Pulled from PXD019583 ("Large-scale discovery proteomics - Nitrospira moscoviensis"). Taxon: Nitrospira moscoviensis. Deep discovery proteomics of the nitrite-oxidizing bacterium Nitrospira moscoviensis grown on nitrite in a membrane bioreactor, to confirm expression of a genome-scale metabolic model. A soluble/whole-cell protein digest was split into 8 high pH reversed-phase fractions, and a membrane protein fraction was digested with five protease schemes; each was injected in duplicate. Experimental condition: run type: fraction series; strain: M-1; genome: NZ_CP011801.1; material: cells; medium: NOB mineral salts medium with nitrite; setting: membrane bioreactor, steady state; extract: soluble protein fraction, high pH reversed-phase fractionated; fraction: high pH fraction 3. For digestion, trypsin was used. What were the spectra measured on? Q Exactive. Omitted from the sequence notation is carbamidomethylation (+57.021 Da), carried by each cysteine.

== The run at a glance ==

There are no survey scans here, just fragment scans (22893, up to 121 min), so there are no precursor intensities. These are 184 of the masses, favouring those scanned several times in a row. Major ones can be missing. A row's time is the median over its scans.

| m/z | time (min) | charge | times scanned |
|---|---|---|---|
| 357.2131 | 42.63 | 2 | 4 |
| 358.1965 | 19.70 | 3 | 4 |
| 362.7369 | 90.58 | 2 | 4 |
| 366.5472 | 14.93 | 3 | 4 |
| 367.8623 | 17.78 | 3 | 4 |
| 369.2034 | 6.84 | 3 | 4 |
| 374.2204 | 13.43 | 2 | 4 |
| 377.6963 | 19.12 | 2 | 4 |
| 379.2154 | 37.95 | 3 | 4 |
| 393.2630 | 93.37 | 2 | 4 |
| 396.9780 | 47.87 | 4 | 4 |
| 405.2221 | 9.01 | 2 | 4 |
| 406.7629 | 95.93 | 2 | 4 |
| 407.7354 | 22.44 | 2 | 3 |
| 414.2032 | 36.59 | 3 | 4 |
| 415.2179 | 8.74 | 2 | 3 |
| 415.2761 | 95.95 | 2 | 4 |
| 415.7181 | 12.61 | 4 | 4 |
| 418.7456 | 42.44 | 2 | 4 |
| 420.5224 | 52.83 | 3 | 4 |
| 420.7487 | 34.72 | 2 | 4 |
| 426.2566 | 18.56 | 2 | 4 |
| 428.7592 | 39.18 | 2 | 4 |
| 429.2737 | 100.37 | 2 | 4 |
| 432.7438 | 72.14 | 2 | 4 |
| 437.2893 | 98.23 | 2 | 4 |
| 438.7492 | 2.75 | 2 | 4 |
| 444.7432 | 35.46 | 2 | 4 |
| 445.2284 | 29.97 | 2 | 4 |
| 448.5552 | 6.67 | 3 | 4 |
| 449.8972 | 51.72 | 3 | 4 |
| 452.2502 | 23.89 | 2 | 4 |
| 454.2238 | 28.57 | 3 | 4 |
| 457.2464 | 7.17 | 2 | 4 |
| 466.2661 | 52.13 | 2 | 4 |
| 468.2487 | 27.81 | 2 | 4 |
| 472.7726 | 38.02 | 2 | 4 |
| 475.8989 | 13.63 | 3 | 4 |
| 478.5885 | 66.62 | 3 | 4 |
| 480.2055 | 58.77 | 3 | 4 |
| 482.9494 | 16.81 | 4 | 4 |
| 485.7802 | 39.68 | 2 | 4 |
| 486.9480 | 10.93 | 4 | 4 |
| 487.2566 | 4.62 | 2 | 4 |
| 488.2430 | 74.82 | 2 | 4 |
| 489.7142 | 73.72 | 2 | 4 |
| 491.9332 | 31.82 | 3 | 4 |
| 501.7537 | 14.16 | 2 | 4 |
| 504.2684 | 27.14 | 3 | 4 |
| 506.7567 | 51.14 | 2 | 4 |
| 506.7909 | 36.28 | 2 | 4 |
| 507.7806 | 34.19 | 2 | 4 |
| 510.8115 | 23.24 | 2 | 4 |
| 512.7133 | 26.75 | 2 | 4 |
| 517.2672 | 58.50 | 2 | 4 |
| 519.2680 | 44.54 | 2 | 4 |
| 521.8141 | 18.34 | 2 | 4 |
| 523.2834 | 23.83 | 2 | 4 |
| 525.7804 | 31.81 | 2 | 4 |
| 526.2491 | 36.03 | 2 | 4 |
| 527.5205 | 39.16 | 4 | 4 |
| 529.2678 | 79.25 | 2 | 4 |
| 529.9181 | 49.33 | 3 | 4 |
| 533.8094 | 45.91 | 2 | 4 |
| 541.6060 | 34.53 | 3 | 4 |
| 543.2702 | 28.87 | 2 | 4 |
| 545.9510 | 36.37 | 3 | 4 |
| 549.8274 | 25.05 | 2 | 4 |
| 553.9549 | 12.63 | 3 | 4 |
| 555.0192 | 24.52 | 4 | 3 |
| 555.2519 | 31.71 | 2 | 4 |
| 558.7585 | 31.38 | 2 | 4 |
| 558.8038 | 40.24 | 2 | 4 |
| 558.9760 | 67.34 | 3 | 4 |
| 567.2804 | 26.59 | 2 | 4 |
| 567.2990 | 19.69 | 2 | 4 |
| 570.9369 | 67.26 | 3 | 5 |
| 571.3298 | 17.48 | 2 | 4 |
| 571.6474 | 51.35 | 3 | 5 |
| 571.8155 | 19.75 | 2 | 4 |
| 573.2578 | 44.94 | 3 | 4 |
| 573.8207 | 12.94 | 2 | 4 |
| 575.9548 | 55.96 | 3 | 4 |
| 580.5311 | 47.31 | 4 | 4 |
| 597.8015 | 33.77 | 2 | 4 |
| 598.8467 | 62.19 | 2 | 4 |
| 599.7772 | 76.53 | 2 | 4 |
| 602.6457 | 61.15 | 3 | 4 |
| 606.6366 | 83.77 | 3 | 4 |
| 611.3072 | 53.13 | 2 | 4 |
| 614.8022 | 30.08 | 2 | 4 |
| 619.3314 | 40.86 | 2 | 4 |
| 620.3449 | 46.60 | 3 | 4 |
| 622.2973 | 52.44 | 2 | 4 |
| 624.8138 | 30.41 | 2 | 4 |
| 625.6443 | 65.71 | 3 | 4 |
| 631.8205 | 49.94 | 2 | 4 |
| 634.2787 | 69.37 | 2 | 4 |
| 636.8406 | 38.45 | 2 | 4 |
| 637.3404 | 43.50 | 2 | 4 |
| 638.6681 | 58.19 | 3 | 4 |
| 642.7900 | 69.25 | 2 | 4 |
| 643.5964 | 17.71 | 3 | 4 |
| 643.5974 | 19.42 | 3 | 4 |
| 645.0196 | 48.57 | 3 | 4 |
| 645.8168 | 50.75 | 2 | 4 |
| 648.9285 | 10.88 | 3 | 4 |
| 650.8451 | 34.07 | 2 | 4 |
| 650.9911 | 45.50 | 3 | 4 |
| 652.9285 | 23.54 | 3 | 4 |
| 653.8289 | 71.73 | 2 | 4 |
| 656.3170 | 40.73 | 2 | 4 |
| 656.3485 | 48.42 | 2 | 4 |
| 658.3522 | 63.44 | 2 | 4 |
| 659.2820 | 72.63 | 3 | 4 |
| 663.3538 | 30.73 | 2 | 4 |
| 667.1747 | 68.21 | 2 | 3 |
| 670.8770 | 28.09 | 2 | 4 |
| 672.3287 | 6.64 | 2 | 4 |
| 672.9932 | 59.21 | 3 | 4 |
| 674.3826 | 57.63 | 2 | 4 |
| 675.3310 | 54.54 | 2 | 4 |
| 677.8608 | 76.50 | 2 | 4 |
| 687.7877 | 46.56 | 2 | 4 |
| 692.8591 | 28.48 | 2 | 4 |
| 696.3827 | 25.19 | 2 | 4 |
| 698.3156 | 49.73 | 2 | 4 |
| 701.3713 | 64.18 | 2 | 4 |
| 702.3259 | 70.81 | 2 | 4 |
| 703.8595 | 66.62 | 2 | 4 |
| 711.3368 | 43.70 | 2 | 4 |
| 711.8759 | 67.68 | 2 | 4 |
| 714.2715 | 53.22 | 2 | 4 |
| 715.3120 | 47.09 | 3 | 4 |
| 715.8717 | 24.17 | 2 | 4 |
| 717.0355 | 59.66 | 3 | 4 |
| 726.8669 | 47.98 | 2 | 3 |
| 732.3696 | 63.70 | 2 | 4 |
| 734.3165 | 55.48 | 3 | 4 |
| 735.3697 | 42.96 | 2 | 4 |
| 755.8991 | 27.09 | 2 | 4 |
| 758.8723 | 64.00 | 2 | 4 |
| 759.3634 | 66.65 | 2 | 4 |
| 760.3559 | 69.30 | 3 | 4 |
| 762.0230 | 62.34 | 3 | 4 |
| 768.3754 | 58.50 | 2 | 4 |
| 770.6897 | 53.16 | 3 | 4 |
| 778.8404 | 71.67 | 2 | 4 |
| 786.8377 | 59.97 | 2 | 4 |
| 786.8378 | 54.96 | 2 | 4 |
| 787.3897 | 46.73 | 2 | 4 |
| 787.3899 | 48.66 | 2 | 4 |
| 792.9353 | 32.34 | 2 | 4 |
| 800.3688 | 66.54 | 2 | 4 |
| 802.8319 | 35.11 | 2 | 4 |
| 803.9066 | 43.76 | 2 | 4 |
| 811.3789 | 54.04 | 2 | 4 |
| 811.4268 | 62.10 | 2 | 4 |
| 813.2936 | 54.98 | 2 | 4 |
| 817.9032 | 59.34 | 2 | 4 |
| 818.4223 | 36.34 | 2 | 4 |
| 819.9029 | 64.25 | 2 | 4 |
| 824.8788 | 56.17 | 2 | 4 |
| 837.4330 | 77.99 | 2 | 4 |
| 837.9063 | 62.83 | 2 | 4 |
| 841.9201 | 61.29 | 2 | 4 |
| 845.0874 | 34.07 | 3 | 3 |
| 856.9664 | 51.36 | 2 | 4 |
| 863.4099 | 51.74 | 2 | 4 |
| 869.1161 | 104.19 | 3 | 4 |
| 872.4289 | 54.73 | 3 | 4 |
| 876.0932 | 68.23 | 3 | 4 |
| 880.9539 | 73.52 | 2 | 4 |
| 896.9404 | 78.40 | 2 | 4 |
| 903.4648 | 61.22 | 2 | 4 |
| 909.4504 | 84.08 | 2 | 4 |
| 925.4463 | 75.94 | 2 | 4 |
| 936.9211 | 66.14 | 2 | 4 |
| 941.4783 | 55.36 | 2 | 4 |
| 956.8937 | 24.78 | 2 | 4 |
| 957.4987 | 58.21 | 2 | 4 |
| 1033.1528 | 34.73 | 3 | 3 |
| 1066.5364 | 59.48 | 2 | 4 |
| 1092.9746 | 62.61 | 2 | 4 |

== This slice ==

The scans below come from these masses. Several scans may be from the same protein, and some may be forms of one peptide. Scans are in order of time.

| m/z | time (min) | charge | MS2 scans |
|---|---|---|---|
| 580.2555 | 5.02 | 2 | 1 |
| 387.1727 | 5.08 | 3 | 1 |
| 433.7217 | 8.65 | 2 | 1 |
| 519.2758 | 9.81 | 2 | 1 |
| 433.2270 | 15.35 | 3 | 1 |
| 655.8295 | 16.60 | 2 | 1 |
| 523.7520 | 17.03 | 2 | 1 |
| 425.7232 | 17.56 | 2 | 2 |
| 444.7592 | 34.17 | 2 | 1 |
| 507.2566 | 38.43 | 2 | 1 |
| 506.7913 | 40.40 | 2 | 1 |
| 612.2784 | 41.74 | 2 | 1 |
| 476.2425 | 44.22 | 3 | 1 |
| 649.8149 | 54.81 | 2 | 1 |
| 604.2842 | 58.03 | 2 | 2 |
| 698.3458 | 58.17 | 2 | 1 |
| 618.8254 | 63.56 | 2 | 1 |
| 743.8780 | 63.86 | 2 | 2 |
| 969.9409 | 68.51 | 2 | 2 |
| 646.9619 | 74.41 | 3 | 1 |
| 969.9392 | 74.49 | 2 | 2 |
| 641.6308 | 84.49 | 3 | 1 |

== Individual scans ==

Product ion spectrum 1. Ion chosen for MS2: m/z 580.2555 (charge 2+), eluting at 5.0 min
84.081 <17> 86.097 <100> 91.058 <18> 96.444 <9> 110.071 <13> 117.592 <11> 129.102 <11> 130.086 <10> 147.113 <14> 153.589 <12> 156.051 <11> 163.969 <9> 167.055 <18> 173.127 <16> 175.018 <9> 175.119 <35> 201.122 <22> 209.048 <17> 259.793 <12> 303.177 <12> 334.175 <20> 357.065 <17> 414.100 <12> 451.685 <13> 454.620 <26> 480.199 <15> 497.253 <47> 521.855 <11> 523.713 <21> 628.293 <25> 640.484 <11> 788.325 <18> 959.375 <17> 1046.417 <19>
Putative IDs:
  ISGNCMGHQR	99%
From: Small ribosomal subunit protein bS18 (rpsR, A0A0K2G8B0)
Annotation: y1 175.119; y2 303.177; y4 497.253; y5 628.293; y6 788.325; y7++ 451.685; y8 959.375; y8++ 480.199; y9 1046.417; y9++ 523.713; b2 201.122; a2 173.127; imm L/I 86.097; imm H 110.071

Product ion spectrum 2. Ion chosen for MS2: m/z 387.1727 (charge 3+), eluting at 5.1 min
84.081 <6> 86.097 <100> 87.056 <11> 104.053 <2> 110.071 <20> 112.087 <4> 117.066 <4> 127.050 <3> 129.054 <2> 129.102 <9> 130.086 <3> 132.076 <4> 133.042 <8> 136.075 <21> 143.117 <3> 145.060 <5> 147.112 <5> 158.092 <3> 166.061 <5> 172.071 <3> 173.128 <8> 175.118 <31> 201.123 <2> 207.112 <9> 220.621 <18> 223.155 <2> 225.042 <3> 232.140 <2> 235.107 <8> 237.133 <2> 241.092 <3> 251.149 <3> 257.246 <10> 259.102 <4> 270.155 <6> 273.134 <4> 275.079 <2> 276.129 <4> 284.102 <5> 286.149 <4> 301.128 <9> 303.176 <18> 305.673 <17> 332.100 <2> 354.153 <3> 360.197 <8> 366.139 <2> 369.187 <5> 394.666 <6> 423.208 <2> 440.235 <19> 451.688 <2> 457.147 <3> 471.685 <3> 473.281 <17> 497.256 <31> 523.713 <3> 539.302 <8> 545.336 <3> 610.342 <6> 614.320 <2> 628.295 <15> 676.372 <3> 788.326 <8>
Same neutral mass as scan 1, at another charge and at about the same time. Shared peaks include scan 1's b2, y1, y2, y4, y5, y6, y7++ and y9++.
Putative IDs:
  ISGNCMGHQR	99%
From: Small ribosomal subunit protein bS18 (rpsR, A0A0K2G8B0)
Annotation: y1 175.118; y2 303.176; y3 440.235; y3++ 220.621; y4 497.256; y5 628.295; y6 788.326; y6++ 394.666; y7++ 451.688; y9++ 523.713; b2 201.123; y1-NH3 158.092; y2-NH3 286.149; y3-NH3 423.208; y8-NH3++ 471.685; a2 173.128; SG-CO internal 117.066; SG-H2O internal 127.050; SG internal 145.060; GN internal 172.071; SGN-H2O internal 241.092; SGN internal 259.102; NC internal 275.079; GNC internal 332.100; imm L/I 86.097; imm N 87.056; imm M 104.053; imm H 110.071; imm R-NH3 112.087; imm C(cam) 133.042

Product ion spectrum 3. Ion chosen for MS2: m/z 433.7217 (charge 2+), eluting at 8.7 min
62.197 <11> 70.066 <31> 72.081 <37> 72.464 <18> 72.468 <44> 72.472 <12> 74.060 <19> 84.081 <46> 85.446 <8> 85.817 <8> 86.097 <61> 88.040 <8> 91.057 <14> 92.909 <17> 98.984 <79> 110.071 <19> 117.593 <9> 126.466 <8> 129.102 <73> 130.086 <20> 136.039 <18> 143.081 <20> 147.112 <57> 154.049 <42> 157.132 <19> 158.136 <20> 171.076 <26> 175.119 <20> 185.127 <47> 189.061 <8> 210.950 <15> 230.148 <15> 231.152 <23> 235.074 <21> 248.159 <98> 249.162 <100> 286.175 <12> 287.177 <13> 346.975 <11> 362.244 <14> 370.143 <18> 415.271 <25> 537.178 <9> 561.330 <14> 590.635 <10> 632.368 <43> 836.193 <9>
Putative IDs:
  SM(+15.99)ATATLR	90%
From: S-adenosylmethionine decarboxylase (NITMOv2_0590, A0A0K2G7S7)
Annotation: y1 175.119; y5 561.330; y6 632.368; b2 235.074; b2-CH4SO 171.076; imm T 74.060; imm L/I 86.097

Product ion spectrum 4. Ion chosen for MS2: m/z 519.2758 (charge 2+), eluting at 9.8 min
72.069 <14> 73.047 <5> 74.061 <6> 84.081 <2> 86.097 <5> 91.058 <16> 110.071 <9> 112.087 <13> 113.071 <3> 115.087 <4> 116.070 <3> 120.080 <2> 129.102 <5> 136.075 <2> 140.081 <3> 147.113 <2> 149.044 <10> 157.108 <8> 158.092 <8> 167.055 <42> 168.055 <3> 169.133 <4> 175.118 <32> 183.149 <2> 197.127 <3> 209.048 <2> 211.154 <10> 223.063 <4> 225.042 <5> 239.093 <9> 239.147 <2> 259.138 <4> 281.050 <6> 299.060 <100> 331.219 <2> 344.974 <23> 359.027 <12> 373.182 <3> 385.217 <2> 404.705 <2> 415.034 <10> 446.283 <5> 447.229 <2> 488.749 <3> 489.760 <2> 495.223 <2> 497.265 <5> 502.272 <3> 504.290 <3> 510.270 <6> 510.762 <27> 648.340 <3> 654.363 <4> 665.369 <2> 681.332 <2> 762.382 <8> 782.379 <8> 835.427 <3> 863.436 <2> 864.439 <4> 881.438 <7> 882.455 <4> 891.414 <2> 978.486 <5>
Putative IDs:
  RVTFSGNTR	99%
From: YCII-related domain-containing protein (NITMOv2_0432, A0A0K2G7D6)
Annotation: y1 175.118; y4 447.229; y6 681.332; y7 782.379; y8 881.438; b4 504.290; b6 648.340; b7 762.382; b8 863.436; y1-H2O 157.108; y1-NH3 158.092; y2-NH3 259.138; y3-NH3 373.182; b2-NH3 239.147; precursor-H2O++ 510.270; precursor-NH3++ 510.762; imm T 74.061; imm R-NH3 112.087; imm F 120.080

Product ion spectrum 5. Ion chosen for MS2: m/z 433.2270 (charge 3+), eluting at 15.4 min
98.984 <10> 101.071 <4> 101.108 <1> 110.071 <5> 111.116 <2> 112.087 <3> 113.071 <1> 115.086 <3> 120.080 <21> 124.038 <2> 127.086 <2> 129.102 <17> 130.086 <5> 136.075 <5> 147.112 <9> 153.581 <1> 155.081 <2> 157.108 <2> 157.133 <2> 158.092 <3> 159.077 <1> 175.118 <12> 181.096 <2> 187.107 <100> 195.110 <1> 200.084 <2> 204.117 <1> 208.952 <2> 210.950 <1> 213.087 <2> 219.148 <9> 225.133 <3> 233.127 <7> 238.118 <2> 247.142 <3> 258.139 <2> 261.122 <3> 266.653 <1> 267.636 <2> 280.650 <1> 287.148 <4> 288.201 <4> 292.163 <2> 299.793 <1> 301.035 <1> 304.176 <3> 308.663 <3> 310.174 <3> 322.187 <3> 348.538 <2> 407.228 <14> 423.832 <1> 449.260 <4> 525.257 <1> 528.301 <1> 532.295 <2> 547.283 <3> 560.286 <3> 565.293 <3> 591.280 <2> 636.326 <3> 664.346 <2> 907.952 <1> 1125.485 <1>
Putative IDs:
  FRQQTAGTPYK isolated at M+1	99%
From: Uncharacterized protein (NITMOv2_0303, A0A0K2G6Z0)
Annotation: y1 147.112; y2 310.174; y3 407.228; y3++ 204.117; y5 565.293; y6 636.326; b2 304.176; b4 560.286; b4++ 280.650; y1-H2O 129.102; y1-NH3 130.086; y2-H2O 292.163; y5-H2O 547.283; b2-NH3 287.148; a4 532.295; imm Q 101.071; imm K 101.108; imm R-NH3 112.087; imm F 120.080; imm Y 136.075

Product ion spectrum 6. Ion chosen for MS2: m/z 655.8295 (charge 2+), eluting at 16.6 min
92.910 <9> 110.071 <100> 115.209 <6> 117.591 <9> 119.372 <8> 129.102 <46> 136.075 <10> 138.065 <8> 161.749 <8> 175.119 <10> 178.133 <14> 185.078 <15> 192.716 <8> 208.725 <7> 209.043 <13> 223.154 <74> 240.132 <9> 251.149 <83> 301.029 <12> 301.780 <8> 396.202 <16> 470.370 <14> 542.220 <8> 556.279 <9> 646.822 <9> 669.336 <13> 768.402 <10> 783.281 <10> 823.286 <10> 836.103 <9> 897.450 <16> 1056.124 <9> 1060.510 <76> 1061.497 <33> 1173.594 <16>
Putative IDs:
  HLYEVTQHAGR	99%
From: Archease domain-containing protein (NITMOv2_3248, A0A0K2GFA8)
Annotation: y1 175.119; y6 669.336; y7 768.402; y8 897.450; y9 1060.510; y10 1173.594; b2 251.149; b3-H2O 396.202; a2 223.154; precursor-H2O++ 646.822; imm H 110.071; imm Y 136.075

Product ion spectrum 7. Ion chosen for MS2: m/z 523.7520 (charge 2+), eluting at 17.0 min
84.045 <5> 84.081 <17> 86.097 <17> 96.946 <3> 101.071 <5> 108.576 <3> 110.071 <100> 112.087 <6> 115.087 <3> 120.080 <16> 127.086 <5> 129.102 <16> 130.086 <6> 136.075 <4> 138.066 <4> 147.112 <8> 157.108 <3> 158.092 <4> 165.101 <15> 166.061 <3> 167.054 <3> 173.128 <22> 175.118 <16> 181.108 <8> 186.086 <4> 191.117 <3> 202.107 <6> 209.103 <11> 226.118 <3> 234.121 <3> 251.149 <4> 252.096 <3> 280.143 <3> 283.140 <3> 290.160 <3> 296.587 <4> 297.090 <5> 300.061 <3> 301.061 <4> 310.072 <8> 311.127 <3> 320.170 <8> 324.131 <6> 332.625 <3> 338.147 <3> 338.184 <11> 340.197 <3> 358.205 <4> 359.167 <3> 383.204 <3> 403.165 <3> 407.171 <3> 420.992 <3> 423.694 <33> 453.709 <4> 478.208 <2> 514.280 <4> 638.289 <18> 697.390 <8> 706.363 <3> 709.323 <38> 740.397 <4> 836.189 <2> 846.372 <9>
Putative IDs:
  SLHADFNSR	98%
From: Putative Efflux transporter, RND family, MFP subunit, Macrolide-specific efflux protein (macA, A0A0K2G941)
Annotation: y1 175.118; y5 638.289; y6 709.323; y7 846.372; y7++ 423.694; b3 338.184; y1-H2O 157.108; y1-NH3 158.092; y3-NH3 359.167; b3-H2O 320.170; a2 173.128; HA-CO internal 181.108; HA internal 209.103; LH internal 251.149; HAD internal 324.131; imm L/I 86.097; imm H 110.071; imm R-NH3 112.087; imm F 120.080

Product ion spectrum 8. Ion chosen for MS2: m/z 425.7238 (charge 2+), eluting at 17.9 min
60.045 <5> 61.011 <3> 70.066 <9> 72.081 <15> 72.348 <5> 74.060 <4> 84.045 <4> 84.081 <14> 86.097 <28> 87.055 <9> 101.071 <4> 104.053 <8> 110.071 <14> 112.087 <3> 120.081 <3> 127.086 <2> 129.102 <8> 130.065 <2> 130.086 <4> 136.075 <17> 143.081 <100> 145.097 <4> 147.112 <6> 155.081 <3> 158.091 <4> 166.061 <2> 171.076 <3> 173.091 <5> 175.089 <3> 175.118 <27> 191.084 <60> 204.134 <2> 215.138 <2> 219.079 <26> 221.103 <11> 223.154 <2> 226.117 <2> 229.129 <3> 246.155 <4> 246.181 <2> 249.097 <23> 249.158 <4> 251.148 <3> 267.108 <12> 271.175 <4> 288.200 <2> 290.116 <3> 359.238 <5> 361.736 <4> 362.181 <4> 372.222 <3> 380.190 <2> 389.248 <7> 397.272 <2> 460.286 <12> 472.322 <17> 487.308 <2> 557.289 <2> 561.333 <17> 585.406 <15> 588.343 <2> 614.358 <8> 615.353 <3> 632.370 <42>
Compared with scan 3, the neutral mass is about 16.00 Da lighter. Recurring here: that scan's y1, y5 and y6. Shifted by that mass: scan 3's b2 to 219.079.
Putative IDs:
  SMATATLR	99%
From: S-adenosylmethionine decarboxylase (NITMOv2_0590, A0A0K2G7S7)
Annotation: y1 175.118; y2 288.200; y3 389.248; y4 460.286; y5 561.333; y6 632.370; b2 219.079; b3 290.116; y1-NH3 158.091; y2-NH3 271.175; y3-NH3 372.222; y6-H2O 614.358; a1 60.045; a2 191.084; AT-CO internal 145.097; AT-H2O internal 155.081; AT internal 173.091; TL internal 215.138; imm T 74.060; imm L/I 86.097; imm M 104.053; imm R-NH3 112.087
Probably mixed in: EHILLAR (2+, m/z 426.26): y2 246.155; b2 267.108; y3 359.238; b3 380.190; y4 472.322; y5 585.406

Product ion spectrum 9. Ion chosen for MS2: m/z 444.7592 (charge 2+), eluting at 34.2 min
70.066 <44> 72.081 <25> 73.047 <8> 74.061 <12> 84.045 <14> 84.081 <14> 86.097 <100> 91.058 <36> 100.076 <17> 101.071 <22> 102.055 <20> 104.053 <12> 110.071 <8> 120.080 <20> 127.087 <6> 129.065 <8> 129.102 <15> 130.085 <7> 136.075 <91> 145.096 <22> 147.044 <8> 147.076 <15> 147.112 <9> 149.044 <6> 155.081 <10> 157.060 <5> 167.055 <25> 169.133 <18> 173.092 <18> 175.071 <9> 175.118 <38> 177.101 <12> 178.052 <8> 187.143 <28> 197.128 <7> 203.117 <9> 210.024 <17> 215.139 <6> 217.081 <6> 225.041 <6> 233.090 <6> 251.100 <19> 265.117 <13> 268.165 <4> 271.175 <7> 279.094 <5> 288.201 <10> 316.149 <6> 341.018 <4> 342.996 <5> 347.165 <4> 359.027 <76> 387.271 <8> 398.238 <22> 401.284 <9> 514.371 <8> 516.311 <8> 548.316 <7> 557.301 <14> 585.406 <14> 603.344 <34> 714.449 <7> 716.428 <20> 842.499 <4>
Putative IDs:
  SSEALLLR	95%
From: Uncharacterized protein (NITMOv2_4765, A0A0K2GJV5)
Annotation: y1 175.118; y2 288.201; y3 401.284; y4 514.371; y5 585.406; y6 714.449; b2 175.071; y2-NH3 271.175; b2-H2O 157.060; a2 147.076; imm E-H2O 84.045; imm L/I 86.097; imm E 102.055
Probably mixed in: ATLSEVIR (2+, m/z 444.76): b2 173.092; y3 387.271; y4 516.311; y5 603.344; y6 716.428

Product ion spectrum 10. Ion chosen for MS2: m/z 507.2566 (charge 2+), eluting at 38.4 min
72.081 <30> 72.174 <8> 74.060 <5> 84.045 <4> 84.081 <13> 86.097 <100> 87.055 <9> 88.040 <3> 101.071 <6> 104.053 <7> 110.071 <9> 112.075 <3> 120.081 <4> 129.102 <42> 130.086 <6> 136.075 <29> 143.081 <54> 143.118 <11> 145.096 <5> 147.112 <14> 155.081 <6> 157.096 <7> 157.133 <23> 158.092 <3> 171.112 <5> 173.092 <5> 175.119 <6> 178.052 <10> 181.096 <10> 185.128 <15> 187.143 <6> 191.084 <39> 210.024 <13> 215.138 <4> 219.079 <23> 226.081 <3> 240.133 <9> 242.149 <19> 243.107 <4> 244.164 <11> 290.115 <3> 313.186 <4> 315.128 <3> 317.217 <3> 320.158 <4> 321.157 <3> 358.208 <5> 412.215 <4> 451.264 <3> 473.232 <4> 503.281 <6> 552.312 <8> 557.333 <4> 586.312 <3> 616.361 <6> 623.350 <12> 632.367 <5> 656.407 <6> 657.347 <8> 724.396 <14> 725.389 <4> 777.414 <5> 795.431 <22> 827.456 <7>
Relative to scan 8, the neutral mass is about 163.07 Da heavier. Recurring here: that scan's b2 and b3. Shifted by that mass: that scan's y2 to 451.264 (y3 here), y3 to 552.312 (y4 here), y4 to 623.350 (y5 here), y5 to 724.396 (y6 here), y6 to 795.431 (y7 here).
Putative IDs:
  SMATATLRY	99%
From: S-adenosylmethionine decarboxylase (NITMOv2_0590, A0A0K2G7S7)
Annotation: y3 451.264; y4 552.312; y5 623.350; y6 724.396; y7 795.431; b2 219.079; b3 290.115; y2-NH3 321.157; y7-H2O 777.414; a2 191.084; imm T 74.060; imm L/I 86.097; imm M 104.053; imm Y 136.075
Probably mixed in: IAGIAIDNPK (2+, m/z 506.29): y1 147.112; b2 185.128; b3 242.149; y2 244.164; y3 358.208; y4 473.232; y5 586.312; y8 827.456

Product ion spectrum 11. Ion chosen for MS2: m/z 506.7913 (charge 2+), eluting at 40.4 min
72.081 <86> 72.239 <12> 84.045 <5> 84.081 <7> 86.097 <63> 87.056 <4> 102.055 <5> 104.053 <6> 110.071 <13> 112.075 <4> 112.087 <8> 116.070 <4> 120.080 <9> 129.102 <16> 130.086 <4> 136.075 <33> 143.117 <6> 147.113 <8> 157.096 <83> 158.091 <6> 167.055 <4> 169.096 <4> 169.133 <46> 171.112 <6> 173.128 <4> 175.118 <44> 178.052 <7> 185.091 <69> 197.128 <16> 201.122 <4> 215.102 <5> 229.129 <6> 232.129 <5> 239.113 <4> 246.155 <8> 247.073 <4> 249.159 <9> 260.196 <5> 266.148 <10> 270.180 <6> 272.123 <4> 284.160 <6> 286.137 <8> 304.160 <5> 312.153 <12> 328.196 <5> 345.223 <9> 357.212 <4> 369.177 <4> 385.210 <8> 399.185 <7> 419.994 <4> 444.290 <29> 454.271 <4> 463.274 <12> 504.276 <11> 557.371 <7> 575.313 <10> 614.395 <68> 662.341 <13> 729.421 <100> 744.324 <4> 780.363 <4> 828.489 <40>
Putative IDs:
  SPVDGIVVAR	99%
From: Putative Efflux transporter, RND family, MFP subunit, Macrolide-specific efflux protein (macA, A0A0K2G941)
Annotation: y1 175.118; y2 246.155; y3 345.223; y4 444.290; y5 557.371; y6 614.395; y7 729.421; y8 828.489; y9++ 463.274; b2 185.091; b3 284.160; b4 399.185; y1-NH3 158.091; y2-NH3 229.129; y3-NH3 328.196; y9-H2O++ 454.271; b3-H2O 266.148; a2 157.096; GI-CO internal 143.117; PV-CO internal 169.133; GI internal 171.112; PV internal 197.128; VD internal 215.102; GIV internal 270.180; VDG internal 272.123; DGI internal 286.137; PVD internal 312.153; PVDG internal 369.177; imm V 72.081; imm L/I 86.097; imm R-NH3 112.087
Probably mixed in: YLTHDNISASLER (3+, m/z 506.92): y2 304.160; y4 504.276; y5 575.313; y6 662.341; b6 744.324

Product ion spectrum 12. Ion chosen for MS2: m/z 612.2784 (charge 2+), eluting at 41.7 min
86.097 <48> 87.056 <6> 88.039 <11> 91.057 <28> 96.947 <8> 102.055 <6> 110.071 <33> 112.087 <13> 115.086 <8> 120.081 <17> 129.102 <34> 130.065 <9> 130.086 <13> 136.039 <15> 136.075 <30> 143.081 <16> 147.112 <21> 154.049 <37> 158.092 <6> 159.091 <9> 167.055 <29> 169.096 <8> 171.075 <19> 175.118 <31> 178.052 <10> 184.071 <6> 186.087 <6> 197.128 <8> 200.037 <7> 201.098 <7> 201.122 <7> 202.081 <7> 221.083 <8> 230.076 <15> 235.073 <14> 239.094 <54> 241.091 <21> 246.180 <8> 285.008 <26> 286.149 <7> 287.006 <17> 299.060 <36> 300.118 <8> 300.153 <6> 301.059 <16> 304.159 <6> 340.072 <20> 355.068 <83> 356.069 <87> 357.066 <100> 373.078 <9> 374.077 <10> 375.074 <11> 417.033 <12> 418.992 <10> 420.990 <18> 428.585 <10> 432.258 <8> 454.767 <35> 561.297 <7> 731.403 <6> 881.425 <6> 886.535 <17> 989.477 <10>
Putative IDs:
  SM(+15.99)EEAVEWVK	90%
From: YCII-related domain-containing protein (NITMOv2_0432, A0A0K2G7D6)
Annotation: y1 147.112; y2 246.180; y3 432.258; y4 561.297; y6 731.403; y8 989.477; b2 235.073; y1-H2O 129.102; y1-NH3 130.086; b2-CH4SO 171.075; b3-CH4SO 300.118; imm E 102.055; imm W 159.091

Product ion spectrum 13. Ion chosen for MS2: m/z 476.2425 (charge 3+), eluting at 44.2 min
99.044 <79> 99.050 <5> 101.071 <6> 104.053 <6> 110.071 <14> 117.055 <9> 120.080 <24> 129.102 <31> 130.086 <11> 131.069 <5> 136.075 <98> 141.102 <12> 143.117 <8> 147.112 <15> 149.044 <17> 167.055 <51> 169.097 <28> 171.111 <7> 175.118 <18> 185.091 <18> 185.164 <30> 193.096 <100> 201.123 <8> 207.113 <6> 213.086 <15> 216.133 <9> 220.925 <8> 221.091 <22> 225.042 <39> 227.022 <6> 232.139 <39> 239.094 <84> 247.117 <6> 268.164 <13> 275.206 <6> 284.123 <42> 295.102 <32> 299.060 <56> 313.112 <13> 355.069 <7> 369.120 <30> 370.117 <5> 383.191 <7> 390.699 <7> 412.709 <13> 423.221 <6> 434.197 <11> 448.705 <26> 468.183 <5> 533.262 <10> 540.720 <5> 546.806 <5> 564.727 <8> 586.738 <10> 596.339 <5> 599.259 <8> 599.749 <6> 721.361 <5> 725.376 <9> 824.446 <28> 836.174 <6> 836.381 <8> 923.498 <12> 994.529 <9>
Putative IDs:
  GYDPAVVESFSKK	99%
From: S-adenosylmethionine decarboxylase (NITMOv2_0590, A0A0K2G7S7)
Annotation: y1 147.112; y2 275.206; y5 596.339; y6 725.376; y7 824.446; b2 221.091; y1-H2O 129.102; y1-NH3 130.086; a2 193.096; PAV internal 268.164; DPA internal 284.123; DPAV internal 383.191; imm F 120.080; imm Y 136.075

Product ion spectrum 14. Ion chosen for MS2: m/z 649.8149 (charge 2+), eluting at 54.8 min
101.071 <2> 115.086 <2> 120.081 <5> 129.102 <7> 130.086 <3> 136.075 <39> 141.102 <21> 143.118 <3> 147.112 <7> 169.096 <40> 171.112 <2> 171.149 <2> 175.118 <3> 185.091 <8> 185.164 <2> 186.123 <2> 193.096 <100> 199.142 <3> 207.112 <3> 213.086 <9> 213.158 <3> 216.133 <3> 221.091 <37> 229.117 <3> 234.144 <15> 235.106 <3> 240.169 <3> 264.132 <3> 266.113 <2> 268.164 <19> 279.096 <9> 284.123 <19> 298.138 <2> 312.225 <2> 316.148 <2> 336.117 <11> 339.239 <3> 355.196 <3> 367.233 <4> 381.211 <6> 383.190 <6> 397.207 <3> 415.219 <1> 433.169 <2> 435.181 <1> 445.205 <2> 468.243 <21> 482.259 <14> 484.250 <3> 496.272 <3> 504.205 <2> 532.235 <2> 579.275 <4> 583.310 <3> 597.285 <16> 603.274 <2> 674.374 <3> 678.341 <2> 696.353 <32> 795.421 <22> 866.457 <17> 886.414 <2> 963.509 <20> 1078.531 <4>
Relative to scan 13, this peptide measures about 128.09 Da lighter. Recurring here: scan 13's b2 and y1. Moved by the same mass: that scan's y5 to 468.243 (y4 here), y6 to 597.285 (y5 here), y7 to 696.353 (y6 here).
Putative IDs:
  GYDPAVVESFSK	99%
From: S-adenosylmethionine decarboxylase (NITMOv2_0590, A0A0K2G7S7)
Annotation: y1 147.112; y2 234.144; y3 381.211; y4 468.243; y5 597.285; y6 696.353; y7 795.421; y8 866.457; y9 963.509; y9++ 482.259; y10 1078.531; b2 221.091; b3 336.117; b4 433.169; b5 504.205; b6 603.274; y1-H2O 129.102; y1-NH3 130.086; y2-H2O 216.133; y5-H2O 579.275; y6-H2O 678.341; a2 193.096; PA-CO internal 141.102; AV-CO internal 143.118; PA internal 169.096; AV internal 171.112; VV-CO internal 171.149; DP-CO internal 185.091; VV internal 199.142; SF-CO internal 207.112; DP internal 213.086; VE internal 229.117; SF internal 235.106; PAV internal 268.164; YD internal 279.096; DPA internal 284.123; VES-H2O internal 298.138; VES internal 316.148; PAVV internal 367.233; DPAV internal 383.190; VVES internal 415.219; PAVVE internal 496.272; PAVVES internal 583.310; imm F 120.081; imm Y 136.075

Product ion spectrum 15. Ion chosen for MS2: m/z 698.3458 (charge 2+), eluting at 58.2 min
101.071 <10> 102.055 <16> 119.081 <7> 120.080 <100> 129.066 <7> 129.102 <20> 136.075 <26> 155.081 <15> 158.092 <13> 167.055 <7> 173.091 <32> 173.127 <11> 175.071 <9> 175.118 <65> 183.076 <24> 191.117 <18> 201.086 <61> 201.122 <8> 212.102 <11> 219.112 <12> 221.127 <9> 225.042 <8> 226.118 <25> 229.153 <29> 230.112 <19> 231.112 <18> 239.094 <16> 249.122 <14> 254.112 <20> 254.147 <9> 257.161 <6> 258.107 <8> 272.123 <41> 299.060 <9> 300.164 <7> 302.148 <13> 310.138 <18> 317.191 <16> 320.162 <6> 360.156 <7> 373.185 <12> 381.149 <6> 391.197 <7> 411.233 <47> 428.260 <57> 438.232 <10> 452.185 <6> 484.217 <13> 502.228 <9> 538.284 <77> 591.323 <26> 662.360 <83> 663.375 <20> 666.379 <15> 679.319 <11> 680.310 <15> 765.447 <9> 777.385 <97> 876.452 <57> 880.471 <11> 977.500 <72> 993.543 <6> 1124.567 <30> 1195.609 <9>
Putative IDs:
  EAAFTVDAYPGVR	99%
From: Putative Efflux transporter, RND family, MFP subunit, Macrolide-specific efflux protein (macA, A0A0K2G941)
Annotation: y1 175.118; y4 428.260; y5 591.323; y6 662.360; y7 777.385; y8 876.452; y9 977.500; y10 1124.567; y11 1195.609; b2 201.086; b3 272.123; y1-NH3 158.092; y2-NH3 257.161; y4-NH3 411.233; b2-H2O 183.076; b3-H2O 254.112; b5-H2O 502.228; a1 102.055; a2 173.091; PG internal 155.081; TV-CO internal 173.127; AF-CO internal 191.117; TV internal 201.122; AF internal 219.112; FT-CO internal 221.127; FT-H2O internal 231.112; FT internal 249.122; PGV internal 254.147; AAFT internal 391.197; imm F 120.080; imm Y 136.075

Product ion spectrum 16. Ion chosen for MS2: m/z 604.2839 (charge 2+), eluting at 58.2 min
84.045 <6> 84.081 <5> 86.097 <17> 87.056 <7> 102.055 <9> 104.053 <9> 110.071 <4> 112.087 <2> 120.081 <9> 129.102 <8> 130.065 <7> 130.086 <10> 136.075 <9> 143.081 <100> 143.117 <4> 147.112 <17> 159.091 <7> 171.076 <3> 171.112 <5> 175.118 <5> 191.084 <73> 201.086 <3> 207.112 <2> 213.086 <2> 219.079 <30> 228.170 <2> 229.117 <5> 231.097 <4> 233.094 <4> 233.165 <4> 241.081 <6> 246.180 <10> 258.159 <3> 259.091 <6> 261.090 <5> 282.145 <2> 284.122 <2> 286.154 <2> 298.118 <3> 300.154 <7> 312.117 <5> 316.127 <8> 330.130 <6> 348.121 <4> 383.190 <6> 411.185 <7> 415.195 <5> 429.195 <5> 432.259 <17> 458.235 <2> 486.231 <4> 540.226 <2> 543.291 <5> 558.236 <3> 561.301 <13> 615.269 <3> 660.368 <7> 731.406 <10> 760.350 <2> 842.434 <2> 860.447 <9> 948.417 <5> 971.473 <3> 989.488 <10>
Against scan 12, this peptide measures about 15.99 Da lighter. Shared peaks include scan 12's y1, y2, y3, y4, y6 and y8. Moved by the same mass: that scan's b2 to 219.079.
Putative IDs:
  SMEEAVEWVK	99%
From: YCII-related domain-containing protein (NITMOv2_0432, A0A0K2G7D6)
Annotation: y1 147.112; y2 246.180; y3 432.259; y4 561.301; y5 660.368; y6 731.406; y7 860.447; y8 989.488; b2 219.079; b3 348.121; y1-H2O 129.102; y1-NH3 130.086; y2-H2O 228.170; y4-H2O 543.291; y7-H2O 842.434; y8-H2O 971.473; a2 191.084; AV-CO internal 143.117; AV internal 171.112; EA internal 201.086; VE internal 229.117; EE-CO internal 231.097; ME-CO internal 233.094; EE-H2O internal 241.081; WV-CO internal 258.159; EE internal 259.091; ME internal 261.090; EAV-H2O internal 282.145; WV internal 286.154; EW-H2O internal 298.118; EAV internal 300.154; EEA-H2O internal 312.117; EW internal 316.127; EEA internal 330.130; VEW internal 415.195; EEAV internal 429.195; AVEW internal 486.231; imm E-H2O 84.045; imm K-NH3 84.081; imm E 102.055; imm M 104.053; imm W 159.091

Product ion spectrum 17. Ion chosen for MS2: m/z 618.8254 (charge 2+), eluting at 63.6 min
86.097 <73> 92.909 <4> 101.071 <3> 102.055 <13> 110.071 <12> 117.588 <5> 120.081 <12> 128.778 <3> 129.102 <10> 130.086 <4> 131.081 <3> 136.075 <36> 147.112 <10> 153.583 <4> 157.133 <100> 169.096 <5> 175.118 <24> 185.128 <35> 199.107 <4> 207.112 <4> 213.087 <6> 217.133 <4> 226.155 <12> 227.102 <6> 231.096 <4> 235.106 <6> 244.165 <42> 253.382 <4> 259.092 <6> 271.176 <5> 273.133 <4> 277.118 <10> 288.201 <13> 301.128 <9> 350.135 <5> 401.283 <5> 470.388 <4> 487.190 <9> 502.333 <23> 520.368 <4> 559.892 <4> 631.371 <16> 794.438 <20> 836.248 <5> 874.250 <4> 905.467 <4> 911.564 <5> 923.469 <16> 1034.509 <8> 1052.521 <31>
Putative IDs:
  AIEEYETLLR	99%
From: Uncharacterized protein (NITMOv2_4765, A0A0K2GJV5)
Annotation: y1 175.118; y2 288.201; y3 401.283; y4 502.333; y5 631.371; y6 794.438; y8 1052.521; b2 185.128; y2-NH3 271.176; y7-H2O 905.467; y8-H2O 1034.509; a2 157.133; ET-H2O internal 213.087; ET internal 231.096; EE internal 259.092; imm L/I 86.097; imm E 102.055; imm Y 136.075

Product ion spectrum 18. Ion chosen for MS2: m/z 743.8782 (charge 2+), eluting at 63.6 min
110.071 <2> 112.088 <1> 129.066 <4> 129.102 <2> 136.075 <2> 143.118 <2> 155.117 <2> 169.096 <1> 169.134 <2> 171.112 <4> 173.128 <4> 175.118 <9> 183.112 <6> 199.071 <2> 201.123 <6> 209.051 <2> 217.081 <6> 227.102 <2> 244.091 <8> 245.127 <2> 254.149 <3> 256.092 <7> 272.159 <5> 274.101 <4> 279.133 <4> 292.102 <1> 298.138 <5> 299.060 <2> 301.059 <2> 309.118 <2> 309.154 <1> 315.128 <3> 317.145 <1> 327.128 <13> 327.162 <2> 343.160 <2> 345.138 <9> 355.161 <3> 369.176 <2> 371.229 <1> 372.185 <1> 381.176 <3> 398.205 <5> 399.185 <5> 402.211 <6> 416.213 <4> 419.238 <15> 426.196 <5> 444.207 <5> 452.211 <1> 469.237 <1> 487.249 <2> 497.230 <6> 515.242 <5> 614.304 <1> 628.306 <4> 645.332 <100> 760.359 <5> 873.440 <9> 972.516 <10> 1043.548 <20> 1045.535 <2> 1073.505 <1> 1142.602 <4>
Putative IDs:
  AGDTVAVIDPEPFR	99%
From: Putative Efflux transporter, RND family, MFP subunit, Macrolide-specific efflux protein (macA, A0A0K2G941)
Annotation: y1 175.118; y3 419.238; y5 645.332; y6 760.359; y7 873.440; y8 972.516; y9 1043.548; b2 129.066; b3 244.091; b4 345.138; b5 444.207; b6 515.242; y3-NH3 402.211; y5-NH3 628.306; b4-H2O 327.128; b5-H2O 426.196; b6-H2O 497.230; a4 317.145; a5 416.213; a6 487.249; VA-CO internal 143.118; VA internal 171.112; TV-CO internal 173.128; TV-H2O internal 183.112; DT-H2O internal 199.071; TV internal 201.123; DT internal 217.081; PE internal 227.102; PF internal 245.127; TVA-H2O internal 254.149; GDT-H2O internal 256.092; TVA internal 272.159; GDT internal 274.101; TVAV internal 371.229; imm R-NH3 112.088

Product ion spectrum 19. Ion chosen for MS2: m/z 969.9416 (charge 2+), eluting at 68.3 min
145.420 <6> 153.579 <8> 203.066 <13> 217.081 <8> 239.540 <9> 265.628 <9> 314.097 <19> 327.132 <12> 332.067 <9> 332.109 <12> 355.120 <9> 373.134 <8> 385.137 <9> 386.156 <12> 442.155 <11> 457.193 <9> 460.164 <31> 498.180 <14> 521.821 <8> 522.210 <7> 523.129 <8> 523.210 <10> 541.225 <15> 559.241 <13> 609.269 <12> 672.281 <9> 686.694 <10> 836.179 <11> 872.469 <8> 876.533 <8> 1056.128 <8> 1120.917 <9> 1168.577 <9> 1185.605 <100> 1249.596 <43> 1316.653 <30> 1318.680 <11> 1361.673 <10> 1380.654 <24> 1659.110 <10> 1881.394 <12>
Putative IDs:
  DSEAGVMPSETLLTEM(+15.99)GR	90%
From: YCII-related domain-containing protein (NITMOv2_0432, A0A0K2G7D6)
Annotation: y5 609.269; y11 1249.596; y12 1380.654; b2 203.066; b3 332.109; b5 460.164; b6 559.241; y11-CH4SO 1185.605; y12-CH4SO 1316.653; b3-H2O 314.097; b4-H2O 385.137; b5-H2O 442.155; b6-H2O 541.225

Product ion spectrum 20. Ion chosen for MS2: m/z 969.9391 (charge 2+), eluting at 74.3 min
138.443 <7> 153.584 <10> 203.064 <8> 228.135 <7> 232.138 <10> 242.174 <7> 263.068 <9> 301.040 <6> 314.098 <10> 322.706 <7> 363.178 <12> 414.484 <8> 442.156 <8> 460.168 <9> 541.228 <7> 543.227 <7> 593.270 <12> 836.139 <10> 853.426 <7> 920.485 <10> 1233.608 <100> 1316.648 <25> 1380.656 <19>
The same precursor as scan 19, but 6 min later. A modification may sit on another residue here, which would move the fragments between the two sites. The peaks in common include scan 19's b2, b5 and y12.
Putative IDs:
  DSEAGVM(+15.99)PSETLLTEMGR	90%
From: YCII-related domain-containing protein (NITMOv2_0432, A0A0K2G7D6)
Annotation: y2 232.138; y3 363.178; y5 593.270; y8 920.485; y11 1233.608; y12 1380.656; b2 203.064; b5 460.168; y12-CH4SO 1316.648; b3-H2O 314.098; b5-H2O 442.156; b6-H2O 541.228; AGV internal 228.135

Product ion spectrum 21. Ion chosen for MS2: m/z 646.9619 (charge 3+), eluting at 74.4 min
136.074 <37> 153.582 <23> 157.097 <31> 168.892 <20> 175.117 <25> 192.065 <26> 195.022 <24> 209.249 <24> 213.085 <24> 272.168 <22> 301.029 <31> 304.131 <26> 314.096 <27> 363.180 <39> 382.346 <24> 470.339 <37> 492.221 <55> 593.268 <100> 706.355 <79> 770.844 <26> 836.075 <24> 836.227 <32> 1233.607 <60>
Same neutral mass as scan 20, at another charge and at about the same time. Shared peaks include scan 20's y3, y5 and y11.
Putative IDs:
  DSEAGVM(+15.99)PSETLLTEMGR	90%
From: YCII-related domain-containing protein (NITMOv2_0432, A0A0K2G7D6)
Annotation: y1 175.117; y3 363.180; y4 492.221; y5 593.268; y6 706.355; y11 1233.607; b3-H2O 314.096; GV internal 157.097; GVM(+15.99) internal 304.131

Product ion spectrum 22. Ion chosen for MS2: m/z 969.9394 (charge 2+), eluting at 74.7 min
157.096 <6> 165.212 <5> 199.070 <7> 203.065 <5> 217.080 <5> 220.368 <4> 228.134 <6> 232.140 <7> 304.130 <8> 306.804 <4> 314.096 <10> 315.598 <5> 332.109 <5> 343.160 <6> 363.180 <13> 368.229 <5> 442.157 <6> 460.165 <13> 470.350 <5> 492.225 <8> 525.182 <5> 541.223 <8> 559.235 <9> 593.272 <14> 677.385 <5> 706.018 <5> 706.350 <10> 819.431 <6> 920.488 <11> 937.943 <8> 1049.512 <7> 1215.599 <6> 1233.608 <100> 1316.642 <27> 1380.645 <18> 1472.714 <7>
Same neutral mass as scan 21, in a different charge state and at about the same time. Shared peaks include that scan's y3, y4, y5, y6 and y11.
Putative IDs:
  DSEAGVM(+15.99)PSETLLTEMGR	99%
From: YCII-related domain-containing protein (NITMOv2_0432, A0A0K2G7D6)
Annotation: y2 232.140; y3 363.180; y4 492.225; y5 593.272; y6 706.350; y7 819.431; y8 920.488; y9 1049.512; y11 1233.608; y12 1380.645; b2 203.065; b3 332.109; b5 460.165; b6 559.235; y11-H2O 1215.599; y12-CH4SO 1316.642; b3-H2O 314.096; b5-H2O 442.157; b6-H2O 541.223; precursor-CH4SO++ 937.943; GV internal 157.096; SE-H2O internal 199.070; SE internal 217.080; AGV internal 228.134; GVM(+15.99) internal 304.130

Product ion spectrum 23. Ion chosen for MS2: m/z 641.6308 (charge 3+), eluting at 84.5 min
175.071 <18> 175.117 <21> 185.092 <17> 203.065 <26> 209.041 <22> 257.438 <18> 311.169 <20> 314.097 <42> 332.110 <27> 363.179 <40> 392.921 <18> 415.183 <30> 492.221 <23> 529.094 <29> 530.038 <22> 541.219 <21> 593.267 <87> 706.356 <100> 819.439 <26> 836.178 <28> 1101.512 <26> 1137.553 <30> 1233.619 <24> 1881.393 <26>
Relative to scan 20, this peptide measures about 15.99 Da lighter. Recurring here: that scan's b2, y3, y5 and y11.
Putative IDs:
  DSEAGVMPSETLLTEMGR	99%
From: YCII-related domain-containing protein (NITMOv2_0432, A0A0K2G7D6)
Annotation: y1 175.117; y3 363.179; y4 492.221; y5 593.267; y6 706.356; y7 819.439; y11 1233.619; b2 203.065; b3 332.110; b3-H2O 314.097; b6-H2O 541.219; a2 175.071; PS internal 185.092; PSET internal 415.183

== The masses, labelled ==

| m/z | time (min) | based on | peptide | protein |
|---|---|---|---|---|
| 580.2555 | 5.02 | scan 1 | ISGNCMGHQR | rpsR |
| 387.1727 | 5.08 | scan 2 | ISGNCMGHQR | rpsR |
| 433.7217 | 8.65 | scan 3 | SM(+15.99)ATATLR | S-adenosylmethionine decarboxylase (A0A0K2G7S7) |
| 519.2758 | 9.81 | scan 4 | RVTFSGNTR | YCII-related domain-containing protein (A0A0K2G7D6) |
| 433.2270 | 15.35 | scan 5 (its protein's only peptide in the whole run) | FRQQTAGTPYK isolated at M+1 | Uncharacterized protein (A0A0K2G6Z0) (rests on one peptide) |
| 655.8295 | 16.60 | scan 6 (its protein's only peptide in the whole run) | HLYEVTQHAGR | Archease domain-containing protein (A0A0K2GFA8) (rests on one peptide) |
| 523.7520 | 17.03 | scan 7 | SLHADFNSR | macA |
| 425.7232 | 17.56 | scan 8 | SMATATLR | S-adenosylmethionine decarboxylase (A0A0K2G7S7) |
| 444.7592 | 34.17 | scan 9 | SSEALLLR | Uncharacterized protein (A0A0K2GJV5) |
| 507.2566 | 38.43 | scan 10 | SMATATLRY | S-adenosylmethionine decarboxylase (A0A0K2G7S7) |
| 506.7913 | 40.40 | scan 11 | SPVDGIVVAR | macA |
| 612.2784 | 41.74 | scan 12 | SM(+15.99)EEAVEWVK | YCII-related domain-containing protein (A0A0K2G7D6) |
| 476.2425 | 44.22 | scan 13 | GYDPAVVESFSKK | S-adenosylmethionine decarboxylase (A0A0K2G7S7) |
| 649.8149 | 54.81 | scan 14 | GYDPAVVESFSK | S-adenosylmethionine decarboxylase (A0A0K2G7S7) |
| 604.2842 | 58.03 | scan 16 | SMEEAVEWVK | YCII-related domain-containing protein (A0A0K2G7D6) |
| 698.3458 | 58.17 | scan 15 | EAAFTVDAYPGVR | macA |
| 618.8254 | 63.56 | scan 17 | AIEEYETLLR | Uncharacterized protein (A0A0K2GJV5) |
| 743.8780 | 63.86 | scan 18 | AGDTVAVIDPEPFR | macA |
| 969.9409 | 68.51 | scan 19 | DSEAGVMPSETLLTEM(+15.99)GR | YCII-related domain-containing protein (A0A0K2G7D6) |
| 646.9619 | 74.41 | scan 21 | DSEAGVM(+15.99)PSETLLTEMGR | YCII-related domain-containing protein (A0A0K2G7D6) |
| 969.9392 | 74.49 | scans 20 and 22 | DSEAGVM(+15.99)PSETLLTEMGR | YCII-related domain-containing protein (A0A0K2G7D6) |
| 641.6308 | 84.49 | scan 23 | DSEAGVMPSETLLTEMGR | YCII-related domain-containing protein (A0A0K2G7D6) |

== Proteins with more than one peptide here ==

- Scans 3, 8, 10, 13 and 14: 4 peptides of S-adenosylmethionine decarboxylase (NITMOv2_0590, A0A0K2G7S7). These scans cover residues 119-131 and 138-146 of its 146 residues.
- Scans 4, 12, 16, 19, 20, 21, 22 and 23: 3 peptides of YCII-related domain-containing protein (NITMOv2_0432, A0A0K2G7D6). These scans cover residues 12-29, 54-62 and 86-95 of its 143 residues.
- Scans 7, 11, 15 and 18: 4 peptides of Putative Efflux transporter, RND family, MFP subunit, Macrolide-specific efflux protein (macA, A0A0K2G941). These scans cover residues 71-79, 82-95, 185-194 and 240-252 of its 415 residues.
- Scans 9 and 17: 2 peptides of Uncharacterized protein (NITMOv2_4765, A0A0K2GJV5). These scans cover residues 370-377 and 662-671 of its 796 residues.